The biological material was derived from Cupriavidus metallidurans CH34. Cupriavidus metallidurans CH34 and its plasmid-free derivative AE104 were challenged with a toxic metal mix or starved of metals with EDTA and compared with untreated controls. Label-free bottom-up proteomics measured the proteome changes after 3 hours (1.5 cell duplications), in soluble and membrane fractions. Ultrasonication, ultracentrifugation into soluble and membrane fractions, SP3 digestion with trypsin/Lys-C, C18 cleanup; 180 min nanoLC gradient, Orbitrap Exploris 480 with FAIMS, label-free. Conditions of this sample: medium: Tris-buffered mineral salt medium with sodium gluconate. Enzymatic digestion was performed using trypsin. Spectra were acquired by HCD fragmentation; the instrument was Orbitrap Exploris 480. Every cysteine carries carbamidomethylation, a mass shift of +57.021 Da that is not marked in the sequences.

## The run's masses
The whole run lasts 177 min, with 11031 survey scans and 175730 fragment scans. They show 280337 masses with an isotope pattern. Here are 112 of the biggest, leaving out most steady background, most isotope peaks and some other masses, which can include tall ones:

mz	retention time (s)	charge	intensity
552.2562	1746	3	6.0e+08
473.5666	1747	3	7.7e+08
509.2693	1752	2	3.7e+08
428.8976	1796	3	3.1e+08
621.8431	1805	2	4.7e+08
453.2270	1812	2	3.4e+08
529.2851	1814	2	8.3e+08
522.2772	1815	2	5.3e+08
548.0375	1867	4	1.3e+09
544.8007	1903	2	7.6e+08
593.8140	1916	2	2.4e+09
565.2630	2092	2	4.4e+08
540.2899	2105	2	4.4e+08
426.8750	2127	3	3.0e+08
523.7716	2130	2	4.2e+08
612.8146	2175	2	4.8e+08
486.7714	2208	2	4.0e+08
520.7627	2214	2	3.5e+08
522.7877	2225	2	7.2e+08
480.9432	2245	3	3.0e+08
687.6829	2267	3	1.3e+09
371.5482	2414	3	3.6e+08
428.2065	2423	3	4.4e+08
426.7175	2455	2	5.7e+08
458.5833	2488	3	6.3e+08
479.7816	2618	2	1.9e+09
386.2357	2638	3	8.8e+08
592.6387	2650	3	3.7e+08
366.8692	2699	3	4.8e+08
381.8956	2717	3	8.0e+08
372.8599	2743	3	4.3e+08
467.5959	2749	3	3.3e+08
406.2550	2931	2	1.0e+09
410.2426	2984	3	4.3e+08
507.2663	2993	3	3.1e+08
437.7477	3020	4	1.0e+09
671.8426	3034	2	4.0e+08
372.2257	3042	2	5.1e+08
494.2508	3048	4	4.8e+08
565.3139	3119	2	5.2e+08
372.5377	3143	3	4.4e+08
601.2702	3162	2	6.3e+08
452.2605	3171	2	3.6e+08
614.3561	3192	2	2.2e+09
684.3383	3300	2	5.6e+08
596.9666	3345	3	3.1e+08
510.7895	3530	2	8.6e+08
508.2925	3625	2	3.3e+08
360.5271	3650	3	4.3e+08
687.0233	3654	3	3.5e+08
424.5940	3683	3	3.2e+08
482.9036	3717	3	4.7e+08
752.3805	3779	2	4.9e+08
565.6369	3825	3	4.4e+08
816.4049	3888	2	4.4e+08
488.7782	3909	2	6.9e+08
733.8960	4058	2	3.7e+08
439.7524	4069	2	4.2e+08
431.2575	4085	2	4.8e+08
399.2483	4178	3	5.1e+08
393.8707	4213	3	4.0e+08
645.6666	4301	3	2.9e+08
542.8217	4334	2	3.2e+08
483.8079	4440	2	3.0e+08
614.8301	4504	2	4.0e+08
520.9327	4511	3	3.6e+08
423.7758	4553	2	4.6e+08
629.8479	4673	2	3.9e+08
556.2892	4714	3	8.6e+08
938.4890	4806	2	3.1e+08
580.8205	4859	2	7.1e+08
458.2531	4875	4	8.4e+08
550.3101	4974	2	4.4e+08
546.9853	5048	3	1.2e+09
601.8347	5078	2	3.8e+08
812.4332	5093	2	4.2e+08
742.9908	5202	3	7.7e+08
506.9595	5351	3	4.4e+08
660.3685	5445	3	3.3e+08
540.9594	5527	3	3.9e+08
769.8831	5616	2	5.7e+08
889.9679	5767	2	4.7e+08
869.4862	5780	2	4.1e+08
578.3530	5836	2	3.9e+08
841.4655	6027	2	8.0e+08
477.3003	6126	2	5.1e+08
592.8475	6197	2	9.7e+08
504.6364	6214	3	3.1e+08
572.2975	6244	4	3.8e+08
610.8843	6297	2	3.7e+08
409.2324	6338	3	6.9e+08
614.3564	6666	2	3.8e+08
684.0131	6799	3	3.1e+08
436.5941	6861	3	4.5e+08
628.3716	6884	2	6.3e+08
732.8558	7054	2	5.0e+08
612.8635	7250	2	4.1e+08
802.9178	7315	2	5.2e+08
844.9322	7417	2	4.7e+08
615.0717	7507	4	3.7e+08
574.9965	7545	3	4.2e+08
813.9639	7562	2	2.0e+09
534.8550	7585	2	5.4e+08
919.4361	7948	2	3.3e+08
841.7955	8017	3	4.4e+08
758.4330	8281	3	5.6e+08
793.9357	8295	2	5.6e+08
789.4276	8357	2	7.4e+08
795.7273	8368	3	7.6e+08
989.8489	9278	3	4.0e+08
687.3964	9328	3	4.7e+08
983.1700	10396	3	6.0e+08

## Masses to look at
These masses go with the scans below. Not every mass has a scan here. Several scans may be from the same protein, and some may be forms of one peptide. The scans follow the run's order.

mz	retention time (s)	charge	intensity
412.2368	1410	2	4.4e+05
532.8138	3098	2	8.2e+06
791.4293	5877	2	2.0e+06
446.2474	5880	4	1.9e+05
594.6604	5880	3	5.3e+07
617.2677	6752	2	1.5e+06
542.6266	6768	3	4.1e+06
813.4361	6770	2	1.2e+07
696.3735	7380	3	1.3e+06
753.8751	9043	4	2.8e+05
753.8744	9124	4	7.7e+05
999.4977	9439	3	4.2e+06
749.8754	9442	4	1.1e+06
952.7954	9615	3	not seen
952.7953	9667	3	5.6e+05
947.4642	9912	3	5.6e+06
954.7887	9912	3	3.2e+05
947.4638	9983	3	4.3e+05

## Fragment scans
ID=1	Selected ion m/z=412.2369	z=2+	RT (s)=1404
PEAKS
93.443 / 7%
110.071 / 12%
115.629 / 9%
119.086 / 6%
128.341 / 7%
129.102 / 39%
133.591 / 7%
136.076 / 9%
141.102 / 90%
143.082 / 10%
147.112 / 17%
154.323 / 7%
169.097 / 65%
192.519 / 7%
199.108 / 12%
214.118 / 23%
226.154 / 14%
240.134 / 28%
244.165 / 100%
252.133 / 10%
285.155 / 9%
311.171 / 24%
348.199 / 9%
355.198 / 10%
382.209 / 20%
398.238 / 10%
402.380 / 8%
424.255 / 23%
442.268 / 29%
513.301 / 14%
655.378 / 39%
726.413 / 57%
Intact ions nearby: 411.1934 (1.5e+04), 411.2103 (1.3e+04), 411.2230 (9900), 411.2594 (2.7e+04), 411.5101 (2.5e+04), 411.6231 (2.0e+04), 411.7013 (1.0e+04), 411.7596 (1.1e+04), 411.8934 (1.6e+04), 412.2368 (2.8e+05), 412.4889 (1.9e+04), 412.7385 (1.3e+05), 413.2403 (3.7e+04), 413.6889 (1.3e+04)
Interpretation: unknown

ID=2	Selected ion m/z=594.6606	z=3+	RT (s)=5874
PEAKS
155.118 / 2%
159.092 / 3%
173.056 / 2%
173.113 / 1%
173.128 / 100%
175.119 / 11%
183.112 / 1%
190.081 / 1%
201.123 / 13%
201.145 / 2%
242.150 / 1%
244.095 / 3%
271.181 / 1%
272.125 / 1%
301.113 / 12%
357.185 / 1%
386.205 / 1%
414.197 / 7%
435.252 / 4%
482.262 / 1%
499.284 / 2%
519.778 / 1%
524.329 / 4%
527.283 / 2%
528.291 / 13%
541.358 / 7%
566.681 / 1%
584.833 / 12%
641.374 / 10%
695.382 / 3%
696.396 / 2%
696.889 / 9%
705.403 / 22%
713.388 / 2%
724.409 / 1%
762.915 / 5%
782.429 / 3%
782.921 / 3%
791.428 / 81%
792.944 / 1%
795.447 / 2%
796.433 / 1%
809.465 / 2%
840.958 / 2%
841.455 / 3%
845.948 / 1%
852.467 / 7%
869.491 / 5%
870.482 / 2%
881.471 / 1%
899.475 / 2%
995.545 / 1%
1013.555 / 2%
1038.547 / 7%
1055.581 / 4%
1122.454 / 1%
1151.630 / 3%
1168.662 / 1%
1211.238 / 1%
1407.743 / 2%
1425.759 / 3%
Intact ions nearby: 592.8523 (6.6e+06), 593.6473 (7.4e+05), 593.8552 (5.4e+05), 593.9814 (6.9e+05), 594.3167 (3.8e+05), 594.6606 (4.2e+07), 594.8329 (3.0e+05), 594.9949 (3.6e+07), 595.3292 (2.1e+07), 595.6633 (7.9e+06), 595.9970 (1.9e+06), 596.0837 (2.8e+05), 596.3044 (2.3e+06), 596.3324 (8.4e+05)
Interpretation: TVGDQLLWGAAEPLRR, 99%
Fragment ions: 159.092 [imm(W)], 173.056 [GD internal], 173.128 [a2], 175.119 [y1], 183.112 [b2-H2O], 201.123 [b2], 242.150 [QL internal], 244.095 [DQ internal], 271.181 [y4++], 272.125 [VGD internal], 301.113 [GDQ internal], 414.197 [GDQL internal], 435.252 [y8++], 519.778 [y9-NH3++], 524.329 [y4-NH3], 528.291 [y9++], 541.358 [y4], 584.833 [y10++], 641.374 [y11++], 696.396 [y12-H2O++], 696.889 [y12-NH3++], 705.403 [y12++], 724.409 [y6-NH3], 762.915 [y13++], 782.429 [y14-H2O++], 782.921 [y14-NH3++], 791.428 [y14++], 795.447 [y7-NH3], 840.958 [y15++], 841.455 [y15++ isotope], 852.467 [y8-NH3], 869.491 [y8], 1038.547 [y9-NH3], 1055.581 [y9], 1151.630 [y10-NH3], 1168.662 [y10]

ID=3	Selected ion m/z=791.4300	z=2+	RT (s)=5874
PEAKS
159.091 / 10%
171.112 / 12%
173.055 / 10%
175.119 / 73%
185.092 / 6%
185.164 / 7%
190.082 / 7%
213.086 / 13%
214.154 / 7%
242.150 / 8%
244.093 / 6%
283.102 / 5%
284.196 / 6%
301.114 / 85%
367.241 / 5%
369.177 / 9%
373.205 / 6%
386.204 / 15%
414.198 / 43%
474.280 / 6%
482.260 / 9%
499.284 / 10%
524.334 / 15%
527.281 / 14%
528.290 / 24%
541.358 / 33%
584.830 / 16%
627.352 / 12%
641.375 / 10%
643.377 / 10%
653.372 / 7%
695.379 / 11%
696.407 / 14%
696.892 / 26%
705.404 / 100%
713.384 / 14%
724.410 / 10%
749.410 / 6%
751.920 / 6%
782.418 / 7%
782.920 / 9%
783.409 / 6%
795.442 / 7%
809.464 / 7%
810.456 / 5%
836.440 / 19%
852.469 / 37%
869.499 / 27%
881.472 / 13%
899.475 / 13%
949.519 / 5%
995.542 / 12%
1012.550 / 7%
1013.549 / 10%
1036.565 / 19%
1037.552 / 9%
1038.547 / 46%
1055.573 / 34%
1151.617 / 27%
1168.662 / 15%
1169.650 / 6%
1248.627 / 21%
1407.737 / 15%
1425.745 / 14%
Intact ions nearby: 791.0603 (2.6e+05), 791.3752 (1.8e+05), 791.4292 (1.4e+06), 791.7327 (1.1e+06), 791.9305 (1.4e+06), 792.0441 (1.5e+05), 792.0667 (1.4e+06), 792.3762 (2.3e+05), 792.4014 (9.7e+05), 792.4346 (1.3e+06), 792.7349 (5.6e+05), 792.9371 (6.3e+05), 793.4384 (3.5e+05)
Against scan 2, this peptide measures about 200.11 Da lighter. Shared peaks include that scan's y4, y8, y9, y9++, y10, y10++, y11++ and y12++.
Interpretation: GDQLLWGAAEPLRR, 99%
Fragment ions: 159.091 [imm(W)], 173.055 [b2], 175.119 [y1], 214.154 [QL-CO internal], 242.150 [QL internal], 244.093 [DQ internal], 283.102 [b3-H2O], 301.114 [b3], 369.177 [AAEP internal], 386.204 [a4], 414.198 [b4], 499.284 [a5], 524.334 [y4-NH3], 527.281 [b5], 528.290 [y9++], 541.358 [y4], 584.830 [y10++], 641.375 [y11++], 653.372 [y5-NH3], 696.892 [y12-NH3++], 705.404 [y12++], 724.410 [y6-NH3], 782.418 [precursor-H2O++], 782.920 [precursor-NH3++], 795.442 [y7-NH3], 852.469 [y8-NH3], 869.499 [y8], 1038.547 [y9-NH3], 1055.573 [y9], 1168.662 [y10], 1407.737 [b13]

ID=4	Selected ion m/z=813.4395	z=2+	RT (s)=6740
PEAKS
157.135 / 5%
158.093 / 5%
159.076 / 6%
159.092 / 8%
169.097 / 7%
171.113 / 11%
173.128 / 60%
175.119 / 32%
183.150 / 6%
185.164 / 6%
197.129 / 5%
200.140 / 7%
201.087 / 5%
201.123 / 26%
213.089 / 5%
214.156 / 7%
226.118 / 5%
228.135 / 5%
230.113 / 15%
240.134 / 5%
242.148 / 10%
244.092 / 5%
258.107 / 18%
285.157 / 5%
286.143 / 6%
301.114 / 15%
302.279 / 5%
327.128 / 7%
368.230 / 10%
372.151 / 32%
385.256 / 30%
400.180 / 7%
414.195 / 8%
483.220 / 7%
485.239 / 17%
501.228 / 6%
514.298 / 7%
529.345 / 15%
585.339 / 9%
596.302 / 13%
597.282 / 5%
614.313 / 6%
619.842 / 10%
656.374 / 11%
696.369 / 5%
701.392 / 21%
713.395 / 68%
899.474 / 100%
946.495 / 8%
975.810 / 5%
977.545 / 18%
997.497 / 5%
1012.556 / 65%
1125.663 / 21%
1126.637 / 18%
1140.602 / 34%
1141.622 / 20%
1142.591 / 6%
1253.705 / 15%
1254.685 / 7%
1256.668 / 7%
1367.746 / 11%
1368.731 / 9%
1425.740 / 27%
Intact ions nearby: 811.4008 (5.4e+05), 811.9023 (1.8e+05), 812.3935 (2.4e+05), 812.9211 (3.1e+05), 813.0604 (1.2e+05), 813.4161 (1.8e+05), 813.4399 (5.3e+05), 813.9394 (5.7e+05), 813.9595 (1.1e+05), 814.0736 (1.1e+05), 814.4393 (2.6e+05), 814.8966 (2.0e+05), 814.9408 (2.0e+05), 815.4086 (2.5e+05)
Against scan 2, the neutral mass is about 156.10 Da lighter. Shared peaks include scan 2's b2 and y1. Shifted by that mass: scan 2's y4 to 385.256 (y3 here), y8 to 713.395 (y7 here), y9 to 899.474 (y8 here), y10 to 1012.556 (y9 here).
Interpretation: TVGDQLLWGAAEPLR, 99%
Fragment ions: 158.093 [y1-NH3], 159.092 [imm(W)], 173.128 [a2], 175.119 [y1], 201.087 [AE internal], 201.123 [b2], 214.156 [QL-CO internal], 240.134 [b3-H2O], 242.148 [QL internal], 244.092 [DQ internal], 301.114 [GDQ internal], 368.230 [y3-NH3], 385.256 [y3], 400.180 [VGDQ internal], 483.220 [b5-H2O], 501.228 [b5], 514.298 [y4], 585.339 [y5], 596.302 [b6-H2O], 597.282 [b6-NH3], 614.313 [b6], 656.374 [y6], 696.369 [y7-NH3], 713.395 [y7], 899.474 [y8], 1012.556 [y9], 1253.705 [y11], 1368.731 [y12], 1425.740 [y13]

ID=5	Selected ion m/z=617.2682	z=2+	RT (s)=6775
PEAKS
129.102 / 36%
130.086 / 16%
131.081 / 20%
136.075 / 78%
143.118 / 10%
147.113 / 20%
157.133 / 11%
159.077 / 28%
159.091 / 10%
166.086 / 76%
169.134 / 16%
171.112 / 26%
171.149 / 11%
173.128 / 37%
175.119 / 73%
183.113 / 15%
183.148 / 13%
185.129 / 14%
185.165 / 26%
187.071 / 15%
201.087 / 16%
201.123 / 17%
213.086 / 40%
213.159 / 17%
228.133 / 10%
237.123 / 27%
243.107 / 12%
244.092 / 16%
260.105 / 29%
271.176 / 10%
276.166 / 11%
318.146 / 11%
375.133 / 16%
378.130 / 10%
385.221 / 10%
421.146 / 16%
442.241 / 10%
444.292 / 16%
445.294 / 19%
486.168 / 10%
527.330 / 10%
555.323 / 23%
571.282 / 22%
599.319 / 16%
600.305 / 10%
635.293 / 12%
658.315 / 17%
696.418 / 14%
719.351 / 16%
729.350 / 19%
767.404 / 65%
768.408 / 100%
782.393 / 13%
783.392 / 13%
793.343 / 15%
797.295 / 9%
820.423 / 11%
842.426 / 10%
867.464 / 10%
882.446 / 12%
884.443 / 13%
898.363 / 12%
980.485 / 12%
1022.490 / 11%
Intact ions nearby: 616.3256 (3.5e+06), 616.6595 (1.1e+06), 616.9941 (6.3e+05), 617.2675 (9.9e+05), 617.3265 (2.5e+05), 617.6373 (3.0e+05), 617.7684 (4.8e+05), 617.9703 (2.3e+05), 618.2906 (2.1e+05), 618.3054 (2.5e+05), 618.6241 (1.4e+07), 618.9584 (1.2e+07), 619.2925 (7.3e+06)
Interpretation: MQMGGEYLSAF, 99%
Fragment ions: 136.075 [imm(Y)], 166.086 [y1], 237.123 [y2], 260.105 [b2], 600.305 [y5], 729.350 [y6], 797.295 [b7]

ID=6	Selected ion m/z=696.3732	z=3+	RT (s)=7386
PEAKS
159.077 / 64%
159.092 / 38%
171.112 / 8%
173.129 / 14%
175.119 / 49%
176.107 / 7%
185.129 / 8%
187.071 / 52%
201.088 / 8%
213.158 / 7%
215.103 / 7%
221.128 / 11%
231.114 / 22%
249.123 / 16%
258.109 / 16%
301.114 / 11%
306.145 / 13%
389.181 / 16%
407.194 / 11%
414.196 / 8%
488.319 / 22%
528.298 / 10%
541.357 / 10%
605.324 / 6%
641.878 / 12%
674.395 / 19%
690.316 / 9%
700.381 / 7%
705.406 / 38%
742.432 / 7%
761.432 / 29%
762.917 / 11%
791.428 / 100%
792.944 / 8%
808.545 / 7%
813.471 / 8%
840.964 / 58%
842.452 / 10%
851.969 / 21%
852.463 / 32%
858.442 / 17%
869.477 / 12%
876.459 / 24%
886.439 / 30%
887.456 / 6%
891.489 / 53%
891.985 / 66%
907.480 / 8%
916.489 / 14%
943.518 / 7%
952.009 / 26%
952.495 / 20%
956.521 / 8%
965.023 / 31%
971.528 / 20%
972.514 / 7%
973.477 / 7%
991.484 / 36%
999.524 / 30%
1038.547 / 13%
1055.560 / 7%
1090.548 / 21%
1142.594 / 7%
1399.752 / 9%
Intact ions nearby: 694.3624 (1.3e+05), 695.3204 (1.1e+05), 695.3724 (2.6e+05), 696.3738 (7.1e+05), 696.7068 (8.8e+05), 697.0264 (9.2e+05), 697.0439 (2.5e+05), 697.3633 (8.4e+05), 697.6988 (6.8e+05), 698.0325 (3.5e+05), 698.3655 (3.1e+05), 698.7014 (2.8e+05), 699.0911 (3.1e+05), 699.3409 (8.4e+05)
Relative to scan 2, the neutral mass is about 305.14 Da heavier. Recurring here: scan 2's y1, y4, y12++, y13++, y14++ and y15++.
Interpretation: SAFTVGDQLLWGAAEPLRR, 99%
Fragment ions: 159.077 [b2], 159.092 [imm(W)], 175.119 [y1], 201.088 [AE internal], 221.128 [FT-CO internal], 231.114 [FT-H2O internal], 249.123 [FT internal], 301.114 [GDQ internal], 306.145 [b3], 389.181 [b4-H2O], 407.194 [b4], 414.196 [GDQL internal], 541.357 [y4], 705.406 [y12++], 762.917 [y13++], 791.428 [y14++], 840.964 [y15++], 852.463 [y8-NH3], 891.489 [y16++], 891.985 [y16++ isotope], 965.023 [y17++], 1038.547 [y9-NH3]

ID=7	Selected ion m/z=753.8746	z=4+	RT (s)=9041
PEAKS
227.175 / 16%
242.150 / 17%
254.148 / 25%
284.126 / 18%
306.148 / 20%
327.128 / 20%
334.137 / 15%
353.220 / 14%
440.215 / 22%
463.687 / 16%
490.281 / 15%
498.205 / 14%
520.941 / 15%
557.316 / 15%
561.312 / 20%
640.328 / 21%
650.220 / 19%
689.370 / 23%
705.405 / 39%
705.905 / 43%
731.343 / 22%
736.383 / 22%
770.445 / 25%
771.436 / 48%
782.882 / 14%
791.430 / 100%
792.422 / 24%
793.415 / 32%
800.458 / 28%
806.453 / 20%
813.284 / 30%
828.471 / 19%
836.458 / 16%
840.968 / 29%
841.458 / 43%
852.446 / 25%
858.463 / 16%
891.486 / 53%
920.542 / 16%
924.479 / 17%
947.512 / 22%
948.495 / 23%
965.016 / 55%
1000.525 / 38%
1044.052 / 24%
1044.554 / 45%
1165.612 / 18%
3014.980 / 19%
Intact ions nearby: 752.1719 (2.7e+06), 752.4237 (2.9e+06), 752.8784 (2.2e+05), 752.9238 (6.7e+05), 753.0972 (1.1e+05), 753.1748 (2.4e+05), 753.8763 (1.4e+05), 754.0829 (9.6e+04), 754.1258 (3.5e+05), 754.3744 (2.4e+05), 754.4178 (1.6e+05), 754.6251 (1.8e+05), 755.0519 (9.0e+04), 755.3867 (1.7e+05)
Against scan 6, this peptide measures about 925.37 Da heavier. Recurring here: scan 6's y12++, y14++, y15++, y16++ and y17++.
Interpretation: M(ox)QMGGEYLSAFTVGDQLLWGAAEPLRR, 55%; MQM(ox)GGEYLSAFTVGDQLLWGAAEPLRR, 30%
Fragment ions for the first candidate: 650.220 [b6], 705.405 [y12++], 705.905 [y12++ isotope], 791.430 [y14++], 813.284 [b7], 840.968 [y15++], 891.486 [y16++], 965.016 [y17++], 1000.525 [y18++], 1044.052 [y19++], 1044.554 [y19++ isotope]

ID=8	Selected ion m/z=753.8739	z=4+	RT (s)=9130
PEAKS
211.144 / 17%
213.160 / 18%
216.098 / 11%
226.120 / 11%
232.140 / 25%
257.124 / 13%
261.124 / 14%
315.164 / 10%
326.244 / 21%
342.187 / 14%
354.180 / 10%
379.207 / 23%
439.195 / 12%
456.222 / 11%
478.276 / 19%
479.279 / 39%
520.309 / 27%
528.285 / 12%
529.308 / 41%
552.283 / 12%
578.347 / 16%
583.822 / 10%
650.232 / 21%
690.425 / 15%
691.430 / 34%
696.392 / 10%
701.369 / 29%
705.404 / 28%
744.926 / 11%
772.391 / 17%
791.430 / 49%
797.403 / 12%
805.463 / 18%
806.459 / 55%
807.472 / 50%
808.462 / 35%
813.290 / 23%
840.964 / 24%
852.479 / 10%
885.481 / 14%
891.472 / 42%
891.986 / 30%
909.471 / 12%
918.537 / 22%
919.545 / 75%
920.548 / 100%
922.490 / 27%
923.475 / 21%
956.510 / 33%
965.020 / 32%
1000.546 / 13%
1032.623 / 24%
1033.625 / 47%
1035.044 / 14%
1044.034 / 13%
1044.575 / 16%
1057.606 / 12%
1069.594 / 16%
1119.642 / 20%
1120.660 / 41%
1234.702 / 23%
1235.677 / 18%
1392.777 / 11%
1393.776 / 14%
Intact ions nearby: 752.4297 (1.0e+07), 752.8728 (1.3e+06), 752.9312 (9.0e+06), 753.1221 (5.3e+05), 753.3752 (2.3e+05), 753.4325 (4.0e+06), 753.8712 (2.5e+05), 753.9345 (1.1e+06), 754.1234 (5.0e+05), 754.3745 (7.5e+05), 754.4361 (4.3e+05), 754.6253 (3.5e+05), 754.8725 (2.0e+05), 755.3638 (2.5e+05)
Compared with scan 6, this peptide measures about 925.37 Da heavier. The peaks in common include that scan's y12++, y14++, y15++ and y17++.
Interpretation: MQM(ox)GGEYLSAFTVGDQLLWGAAEPLRR, 60%; M(ox)QMGGEYLSAFTVGDQLLWGAAEPLRR, 30%
Fragment ions for the first candidate: 528.285 [y9++], 650.232 [b6], 696.392 [y12-H2O++], 705.404 [y12++], 791.430 [y14++], 813.290 [b7], 840.964 [y15++], 852.479 [y8-NH3], 956.510 [y17-NH3++], 965.020 [y17++], 1000.546 [y18++], 1035.044 [y19-H2O++], 1392.777 [y12-NH3], 1393.776 [y12-NH3 isotope]
Probable co-eluting peptide: LGTNSLLDLVVFGR, charge 2, m/z 752.43; its peaks: 232.140 [y2], 379.207 [y3], 478.276 [y4], 690.425 [y6], 918.537 [y8]

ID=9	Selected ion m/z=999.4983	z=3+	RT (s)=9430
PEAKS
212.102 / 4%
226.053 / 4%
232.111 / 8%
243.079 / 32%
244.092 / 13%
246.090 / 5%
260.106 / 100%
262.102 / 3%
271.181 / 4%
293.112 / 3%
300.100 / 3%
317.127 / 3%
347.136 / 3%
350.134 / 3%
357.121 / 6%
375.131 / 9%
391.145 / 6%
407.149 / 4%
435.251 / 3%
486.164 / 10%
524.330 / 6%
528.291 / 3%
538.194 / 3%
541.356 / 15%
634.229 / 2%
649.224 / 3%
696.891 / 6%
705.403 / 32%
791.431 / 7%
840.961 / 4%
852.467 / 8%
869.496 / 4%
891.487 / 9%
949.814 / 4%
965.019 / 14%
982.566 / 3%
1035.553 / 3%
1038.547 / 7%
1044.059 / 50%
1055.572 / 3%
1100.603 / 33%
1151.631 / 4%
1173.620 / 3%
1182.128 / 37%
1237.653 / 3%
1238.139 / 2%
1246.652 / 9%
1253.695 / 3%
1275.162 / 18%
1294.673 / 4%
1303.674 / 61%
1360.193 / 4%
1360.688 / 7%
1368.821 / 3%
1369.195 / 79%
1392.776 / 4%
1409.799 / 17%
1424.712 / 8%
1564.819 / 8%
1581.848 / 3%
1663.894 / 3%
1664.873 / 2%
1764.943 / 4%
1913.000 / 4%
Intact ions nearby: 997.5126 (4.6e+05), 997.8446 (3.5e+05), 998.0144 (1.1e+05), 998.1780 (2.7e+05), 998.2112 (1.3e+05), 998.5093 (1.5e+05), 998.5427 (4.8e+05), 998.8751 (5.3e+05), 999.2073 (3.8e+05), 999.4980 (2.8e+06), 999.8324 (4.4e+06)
Compared with scan 6, the neutral mass is about 909.38 Da heavier. Recurring here: scan 6's y4, y12++, y14++, y15++, y16++ and y17++.
Interpretation: MQMGGEYLSAFTVGDQLLWGAAEPLRR, 99%
Fragment ions: 232.111 [a2], 243.079 [b2-NH3], 244.092 [DQ internal], 246.090 [MGG internal], 260.106 [b2], 271.181 [y4++], 293.112 [EY internal], 317.127 [QMG internal], 350.134 [GEY internal], 375.131 [MGGE internal], 391.145 [b3], 435.251 [y8++], 524.330 [y4-NH3], 528.291 [y9++], 541.356 [y4], 634.229 [b6], 696.891 [y12-NH3++], 705.403 [y12++], 791.431 [y14++], 840.961 [y15++], 852.467 [y8-NH3], 869.496 [y8], 891.487 [y16++], 965.019 [y17++], 1038.547 [y9-NH3], 1044.059 [y19++], 1055.572 [y9], 1100.603 [y20++], 1151.631 [y10-NH3], 1173.620 [y21-NH3++], 1182.128 [y21++], 1237.653 [y22-H2O++], 1238.139 [y22-NH3++], 1246.652 [y22++], 1275.162 [y23++], 1294.673 [y24-H2O++], 1303.674 [y24++], 1360.193 [y25-H2O++], 1360.688 [y25-NH3++], 1369.195 [y25++], 1392.776 [y12-NH3], 1409.799 [y12], 1424.712 [y26-NH3++], 1564.819 [y14-NH3], 1581.848 [y14], 1663.894 [y15-NH3], 1764.943 [y16-NH3]

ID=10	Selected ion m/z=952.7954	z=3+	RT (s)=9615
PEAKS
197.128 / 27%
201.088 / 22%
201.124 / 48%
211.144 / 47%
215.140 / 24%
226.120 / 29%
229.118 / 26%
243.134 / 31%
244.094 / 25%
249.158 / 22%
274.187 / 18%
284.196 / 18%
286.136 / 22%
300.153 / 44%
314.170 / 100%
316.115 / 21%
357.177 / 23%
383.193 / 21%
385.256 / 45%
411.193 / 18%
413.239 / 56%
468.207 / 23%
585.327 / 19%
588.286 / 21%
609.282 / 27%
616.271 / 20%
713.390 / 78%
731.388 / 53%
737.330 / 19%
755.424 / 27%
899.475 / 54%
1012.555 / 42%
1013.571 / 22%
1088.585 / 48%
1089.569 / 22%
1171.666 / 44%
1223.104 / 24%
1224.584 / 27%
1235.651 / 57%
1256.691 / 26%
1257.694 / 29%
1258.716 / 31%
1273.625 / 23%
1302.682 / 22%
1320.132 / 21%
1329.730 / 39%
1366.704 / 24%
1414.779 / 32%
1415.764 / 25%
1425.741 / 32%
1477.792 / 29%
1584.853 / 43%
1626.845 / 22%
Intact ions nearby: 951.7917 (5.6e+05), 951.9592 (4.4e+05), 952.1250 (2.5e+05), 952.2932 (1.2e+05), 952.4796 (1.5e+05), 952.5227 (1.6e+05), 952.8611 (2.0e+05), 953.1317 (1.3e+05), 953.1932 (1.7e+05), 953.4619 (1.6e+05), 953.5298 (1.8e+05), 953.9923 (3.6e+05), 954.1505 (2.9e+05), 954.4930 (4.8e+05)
Interpretation: MQM(ox)GGEYLSAFTVGDQLLWGAAEPLR, 45%; M(ox)QMGGEYLSAFTVGDQLLWGAAEPLR, 15%; other, 40%
Fragment ions for the first candidate: 385.256 [y3], 585.327 [y5], 713.390 [y7], 899.475 [y8], 1012.555 [y9], 1425.741 [y13]

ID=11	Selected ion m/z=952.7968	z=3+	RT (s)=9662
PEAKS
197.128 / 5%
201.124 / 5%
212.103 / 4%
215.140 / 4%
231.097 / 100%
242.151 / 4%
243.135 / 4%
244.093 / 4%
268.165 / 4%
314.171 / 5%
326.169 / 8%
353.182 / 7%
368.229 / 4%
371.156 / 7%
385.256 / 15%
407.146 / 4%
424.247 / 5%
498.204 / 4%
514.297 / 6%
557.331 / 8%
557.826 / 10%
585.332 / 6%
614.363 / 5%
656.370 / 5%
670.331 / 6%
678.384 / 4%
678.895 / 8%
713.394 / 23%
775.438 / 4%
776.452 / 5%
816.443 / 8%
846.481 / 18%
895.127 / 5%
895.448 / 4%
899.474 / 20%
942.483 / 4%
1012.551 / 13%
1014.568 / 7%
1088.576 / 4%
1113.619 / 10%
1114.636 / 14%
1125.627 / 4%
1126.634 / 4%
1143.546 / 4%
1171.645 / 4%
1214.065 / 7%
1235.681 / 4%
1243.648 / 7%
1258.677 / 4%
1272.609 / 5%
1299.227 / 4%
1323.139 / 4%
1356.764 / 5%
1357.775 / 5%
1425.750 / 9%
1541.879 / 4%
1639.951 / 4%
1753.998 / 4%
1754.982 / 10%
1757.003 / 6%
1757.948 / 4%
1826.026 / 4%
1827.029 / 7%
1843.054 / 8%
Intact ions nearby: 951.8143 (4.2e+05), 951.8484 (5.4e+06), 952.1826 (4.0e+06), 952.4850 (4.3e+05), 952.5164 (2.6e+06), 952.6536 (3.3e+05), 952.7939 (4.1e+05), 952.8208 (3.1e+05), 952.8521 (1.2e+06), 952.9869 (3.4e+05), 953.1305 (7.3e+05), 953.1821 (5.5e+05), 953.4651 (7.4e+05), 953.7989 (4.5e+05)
Compared with scan 4, the neutral mass is about 1230.50 Da heavier. The peaks in common include that scan's y3, y4, y5, y6, y7, y8, y9 and y13.
Interpretation: MQM(ox)GGEYLSAFTVGDQLLWGAAEPLR, 55%; M(ox)QMGGEYLSAFTVGDQLLWGAAEPLR, 30%
Fragment ions for the first candidate: 244.093 [GGE internal], 368.229 [y3-NH3], 385.256 [y3], 407.146 [b3], 514.297 [y4], 585.332 [y5], 656.370 [y6], 713.394 [y7], 899.474 [y8], 1012.551 [y9], 1125.627 [y10], 1126.634 [y10 isotope], 1235.681 [y11-H2O], 1425.750 [y13]

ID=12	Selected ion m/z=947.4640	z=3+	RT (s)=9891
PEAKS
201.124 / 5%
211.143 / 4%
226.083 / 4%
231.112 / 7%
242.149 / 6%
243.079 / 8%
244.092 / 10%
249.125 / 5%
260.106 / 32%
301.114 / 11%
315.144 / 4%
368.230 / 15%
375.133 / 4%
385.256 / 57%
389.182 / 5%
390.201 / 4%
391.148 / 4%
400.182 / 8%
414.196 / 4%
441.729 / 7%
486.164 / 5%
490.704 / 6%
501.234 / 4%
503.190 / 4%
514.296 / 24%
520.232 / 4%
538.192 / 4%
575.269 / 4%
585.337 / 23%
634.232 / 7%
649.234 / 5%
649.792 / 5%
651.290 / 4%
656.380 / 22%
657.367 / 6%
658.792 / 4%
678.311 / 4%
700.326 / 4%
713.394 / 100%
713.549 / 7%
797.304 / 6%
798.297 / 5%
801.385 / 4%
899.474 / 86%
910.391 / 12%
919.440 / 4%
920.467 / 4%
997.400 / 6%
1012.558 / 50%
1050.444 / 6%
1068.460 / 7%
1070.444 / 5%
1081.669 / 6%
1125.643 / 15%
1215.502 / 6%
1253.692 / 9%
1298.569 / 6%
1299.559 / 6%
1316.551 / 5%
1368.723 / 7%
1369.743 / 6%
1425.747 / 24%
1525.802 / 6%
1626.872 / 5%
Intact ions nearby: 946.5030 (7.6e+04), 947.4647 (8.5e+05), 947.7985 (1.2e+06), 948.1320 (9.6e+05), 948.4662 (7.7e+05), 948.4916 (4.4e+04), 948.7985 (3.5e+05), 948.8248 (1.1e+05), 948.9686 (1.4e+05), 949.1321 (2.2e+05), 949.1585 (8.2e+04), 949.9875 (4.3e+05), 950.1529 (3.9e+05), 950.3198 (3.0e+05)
Against scan 9, the neutral mass is about 156.10 Da lighter. Recurring here: that scan's b2, b3 and b6. Shifted by that mass: scan 9's y4 to 385.256 (y3 here), y8 to 713.394 (y7 here), y9 to 899.474 (y8 here), y12 to 1253.692 (y11 here), y14 to 1425.747 (y13 here).
Interpretation: MQMGGEYLSAFTVGDQLLWGAAEPLR, 99%
Fragment ions: 201.124 [LS internal], 211.143 [PL internal], 231.112 [FT-H2O internal], 242.149 [QL internal], 243.079 [b2-NH3], 244.092 [DQ internal], 249.125 [FT internal], 260.106 [b2], 301.114 [GDQ internal], 315.144 [WGA internal], 368.230 [y3-NH3], 375.133 [MGGE internal], 385.256 [y3], 391.148 [b3], 400.182 [VGDQ internal], 414.196 [GDQL internal], 441.729 [y8-NH3++], 514.296 [y4], 585.337 [y5], 634.232 [b6], 656.380 [y6], 713.394 [y7], 797.304 [b7], 899.474 [y8], 910.391 [b8], 997.400 [b9], 1012.558 [y9], 1050.444 [b10-H2O], 1068.460 [b10], 1125.643 [y10], 1215.502 [b11], 1253.692 [y11], 1298.569 [b12-H2O], 1299.559 [b12-NH3], 1316.551 [b12], 1368.723 [y12], 1425.747 [y13]

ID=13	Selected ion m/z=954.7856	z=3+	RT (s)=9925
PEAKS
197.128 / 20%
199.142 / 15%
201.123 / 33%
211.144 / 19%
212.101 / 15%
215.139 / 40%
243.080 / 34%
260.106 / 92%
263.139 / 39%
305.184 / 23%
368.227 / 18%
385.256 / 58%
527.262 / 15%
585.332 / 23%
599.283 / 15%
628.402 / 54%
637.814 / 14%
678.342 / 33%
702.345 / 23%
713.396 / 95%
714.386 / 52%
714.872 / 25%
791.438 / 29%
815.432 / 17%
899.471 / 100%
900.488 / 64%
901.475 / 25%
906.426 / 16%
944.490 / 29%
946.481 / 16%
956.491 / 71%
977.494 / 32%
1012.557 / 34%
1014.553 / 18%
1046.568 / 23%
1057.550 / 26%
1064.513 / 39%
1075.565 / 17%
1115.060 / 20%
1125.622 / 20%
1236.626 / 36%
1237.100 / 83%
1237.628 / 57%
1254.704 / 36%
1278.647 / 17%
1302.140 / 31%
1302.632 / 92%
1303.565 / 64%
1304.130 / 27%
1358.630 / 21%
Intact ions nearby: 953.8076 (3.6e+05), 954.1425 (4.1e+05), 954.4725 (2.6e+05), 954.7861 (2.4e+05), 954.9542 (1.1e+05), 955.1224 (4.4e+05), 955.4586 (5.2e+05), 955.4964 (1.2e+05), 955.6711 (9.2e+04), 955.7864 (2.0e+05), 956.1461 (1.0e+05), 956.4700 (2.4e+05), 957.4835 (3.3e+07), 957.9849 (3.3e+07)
Interpretation: MQMGGEYLSAFTVGDQLLWGAAEPLR plus a sodium ion in place of a proton (+21.982 Da), site not determined, 40%; other, 60%
Fragment ions: 243.080 [b2-NH3], 260.106 [b2], 368.227 [y3-NH3], 385.256 [y3], 585.332 [y5], 713.396 [y7], 815.432 [y15-H2O++], 899.471 [y8], 1012.557 [y9], 1115.060 [y20++], 1125.622 [y10], 1236.626 [y23++], 1302.140 [y24++], 1302.632 [y24++ isotope]

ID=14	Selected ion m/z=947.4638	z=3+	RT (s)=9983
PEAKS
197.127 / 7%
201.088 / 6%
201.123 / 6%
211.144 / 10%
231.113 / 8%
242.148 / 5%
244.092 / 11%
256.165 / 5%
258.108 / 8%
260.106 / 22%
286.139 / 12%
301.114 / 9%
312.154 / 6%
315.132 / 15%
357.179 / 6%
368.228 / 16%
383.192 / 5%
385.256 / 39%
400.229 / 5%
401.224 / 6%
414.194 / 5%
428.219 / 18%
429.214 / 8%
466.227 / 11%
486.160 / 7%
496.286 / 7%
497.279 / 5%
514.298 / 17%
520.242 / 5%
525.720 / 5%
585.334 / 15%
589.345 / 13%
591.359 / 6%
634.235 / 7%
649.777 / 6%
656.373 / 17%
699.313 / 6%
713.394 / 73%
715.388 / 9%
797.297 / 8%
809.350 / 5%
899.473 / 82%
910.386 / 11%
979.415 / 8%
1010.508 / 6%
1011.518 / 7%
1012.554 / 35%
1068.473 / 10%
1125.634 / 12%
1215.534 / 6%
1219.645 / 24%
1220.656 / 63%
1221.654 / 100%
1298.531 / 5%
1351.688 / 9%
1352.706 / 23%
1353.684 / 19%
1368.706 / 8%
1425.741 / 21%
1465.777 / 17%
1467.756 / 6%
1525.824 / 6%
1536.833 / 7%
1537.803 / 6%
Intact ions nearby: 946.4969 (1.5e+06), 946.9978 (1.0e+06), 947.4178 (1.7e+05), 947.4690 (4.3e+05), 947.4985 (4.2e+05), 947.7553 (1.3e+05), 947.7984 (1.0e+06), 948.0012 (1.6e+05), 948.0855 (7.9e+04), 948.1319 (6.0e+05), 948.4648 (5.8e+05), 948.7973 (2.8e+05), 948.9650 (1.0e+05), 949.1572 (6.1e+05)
The same precursor as scan 12, but 2 min later. Shared peaks include scan 12's y4, y5, y6, y7, y8, y9, y10 and y13.
Interpretation: MQMGGEYLSAFTVGDQLLWGAAEPLR, 99%
Fragment ions: 201.088 [AE internal], 201.123 [LS internal], 211.144 [PL internal], 242.148 [QL internal], 244.092 [DQ internal], 260.106 [b2], 301.114 [GDQ internal], 357.179 [DQL internal], 368.228 [y3-NH3], 385.256 [y3], 496.286 [y4-H2O], 497.279 [y4-NH3], 514.298 [y4], 585.334 [y5], 634.235 [b6], 656.373 [y6], 713.394 [y7], 797.297 [b7], 899.473 [y8], 910.386 [b8], 1012.554 [y9], 1125.634 [y10], 1351.688 [y12-NH3], 1425.741 [y13]

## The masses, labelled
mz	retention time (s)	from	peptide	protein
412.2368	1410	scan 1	unlabelled	-
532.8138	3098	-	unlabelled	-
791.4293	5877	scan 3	GDQLLWGAAEPLRR	asd
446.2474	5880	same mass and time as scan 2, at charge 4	TVGDQLLWGAAEPLRR	asd
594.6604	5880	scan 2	TVGDQLLWGAAEPLRR	asd
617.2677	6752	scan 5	MQMGGEYLSAF	asd
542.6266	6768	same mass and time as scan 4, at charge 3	TVGDQLLWGAAEPLR	asd
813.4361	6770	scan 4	TVGDQLLWGAAEPLR	asd
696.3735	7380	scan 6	SAFTVGDQLLWGAAEPLRR	asd
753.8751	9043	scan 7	M(ox)QMGGEYLSAFTVGDQLLWGAAEPLRR (site uncertain)	asd
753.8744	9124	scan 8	MQM(ox)GGEYLSAFTVGDQLLWGAAEPLRR (site uncertain)	asd
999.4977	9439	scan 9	MQMGGEYLSAFTVGDQLLWGAAEPLRR	asd
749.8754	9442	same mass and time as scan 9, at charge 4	MQMGGEYLSAFTVGDQLLWGAAEPLRR	asd
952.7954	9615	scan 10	MQM(ox)GGEYLSAFTVGDQLLWGAAEPLR (only a guess)	asd, if the peptide is right
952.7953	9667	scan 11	MQM(ox)GGEYLSAFTVGDQLLWGAAEPLR (site uncertain)	asd
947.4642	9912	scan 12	MQMGGEYLSAFTVGDQLLWGAAEPLR	asd
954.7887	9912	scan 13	MQMGGEYLSAFTVGDQLLWGAAEPLR with a sodium ion in place of a proton (+21.982 Da); the site is not settled (only a guess)	asd, if the peptide is right
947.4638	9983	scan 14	MQMGGEYLSAFTVGDQLLWGAAEPLR	asd

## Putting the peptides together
- Scans 2, 3, 4, 5, 6, 7, 8, 9, 11, 12 and 14: 7 peptides of Aspartate-semialdehyde dehydrogenase (asd, Q1LKH8). These scans cover residues 344-370 of its 378 residues. Scans 10 and 13 may belong here too.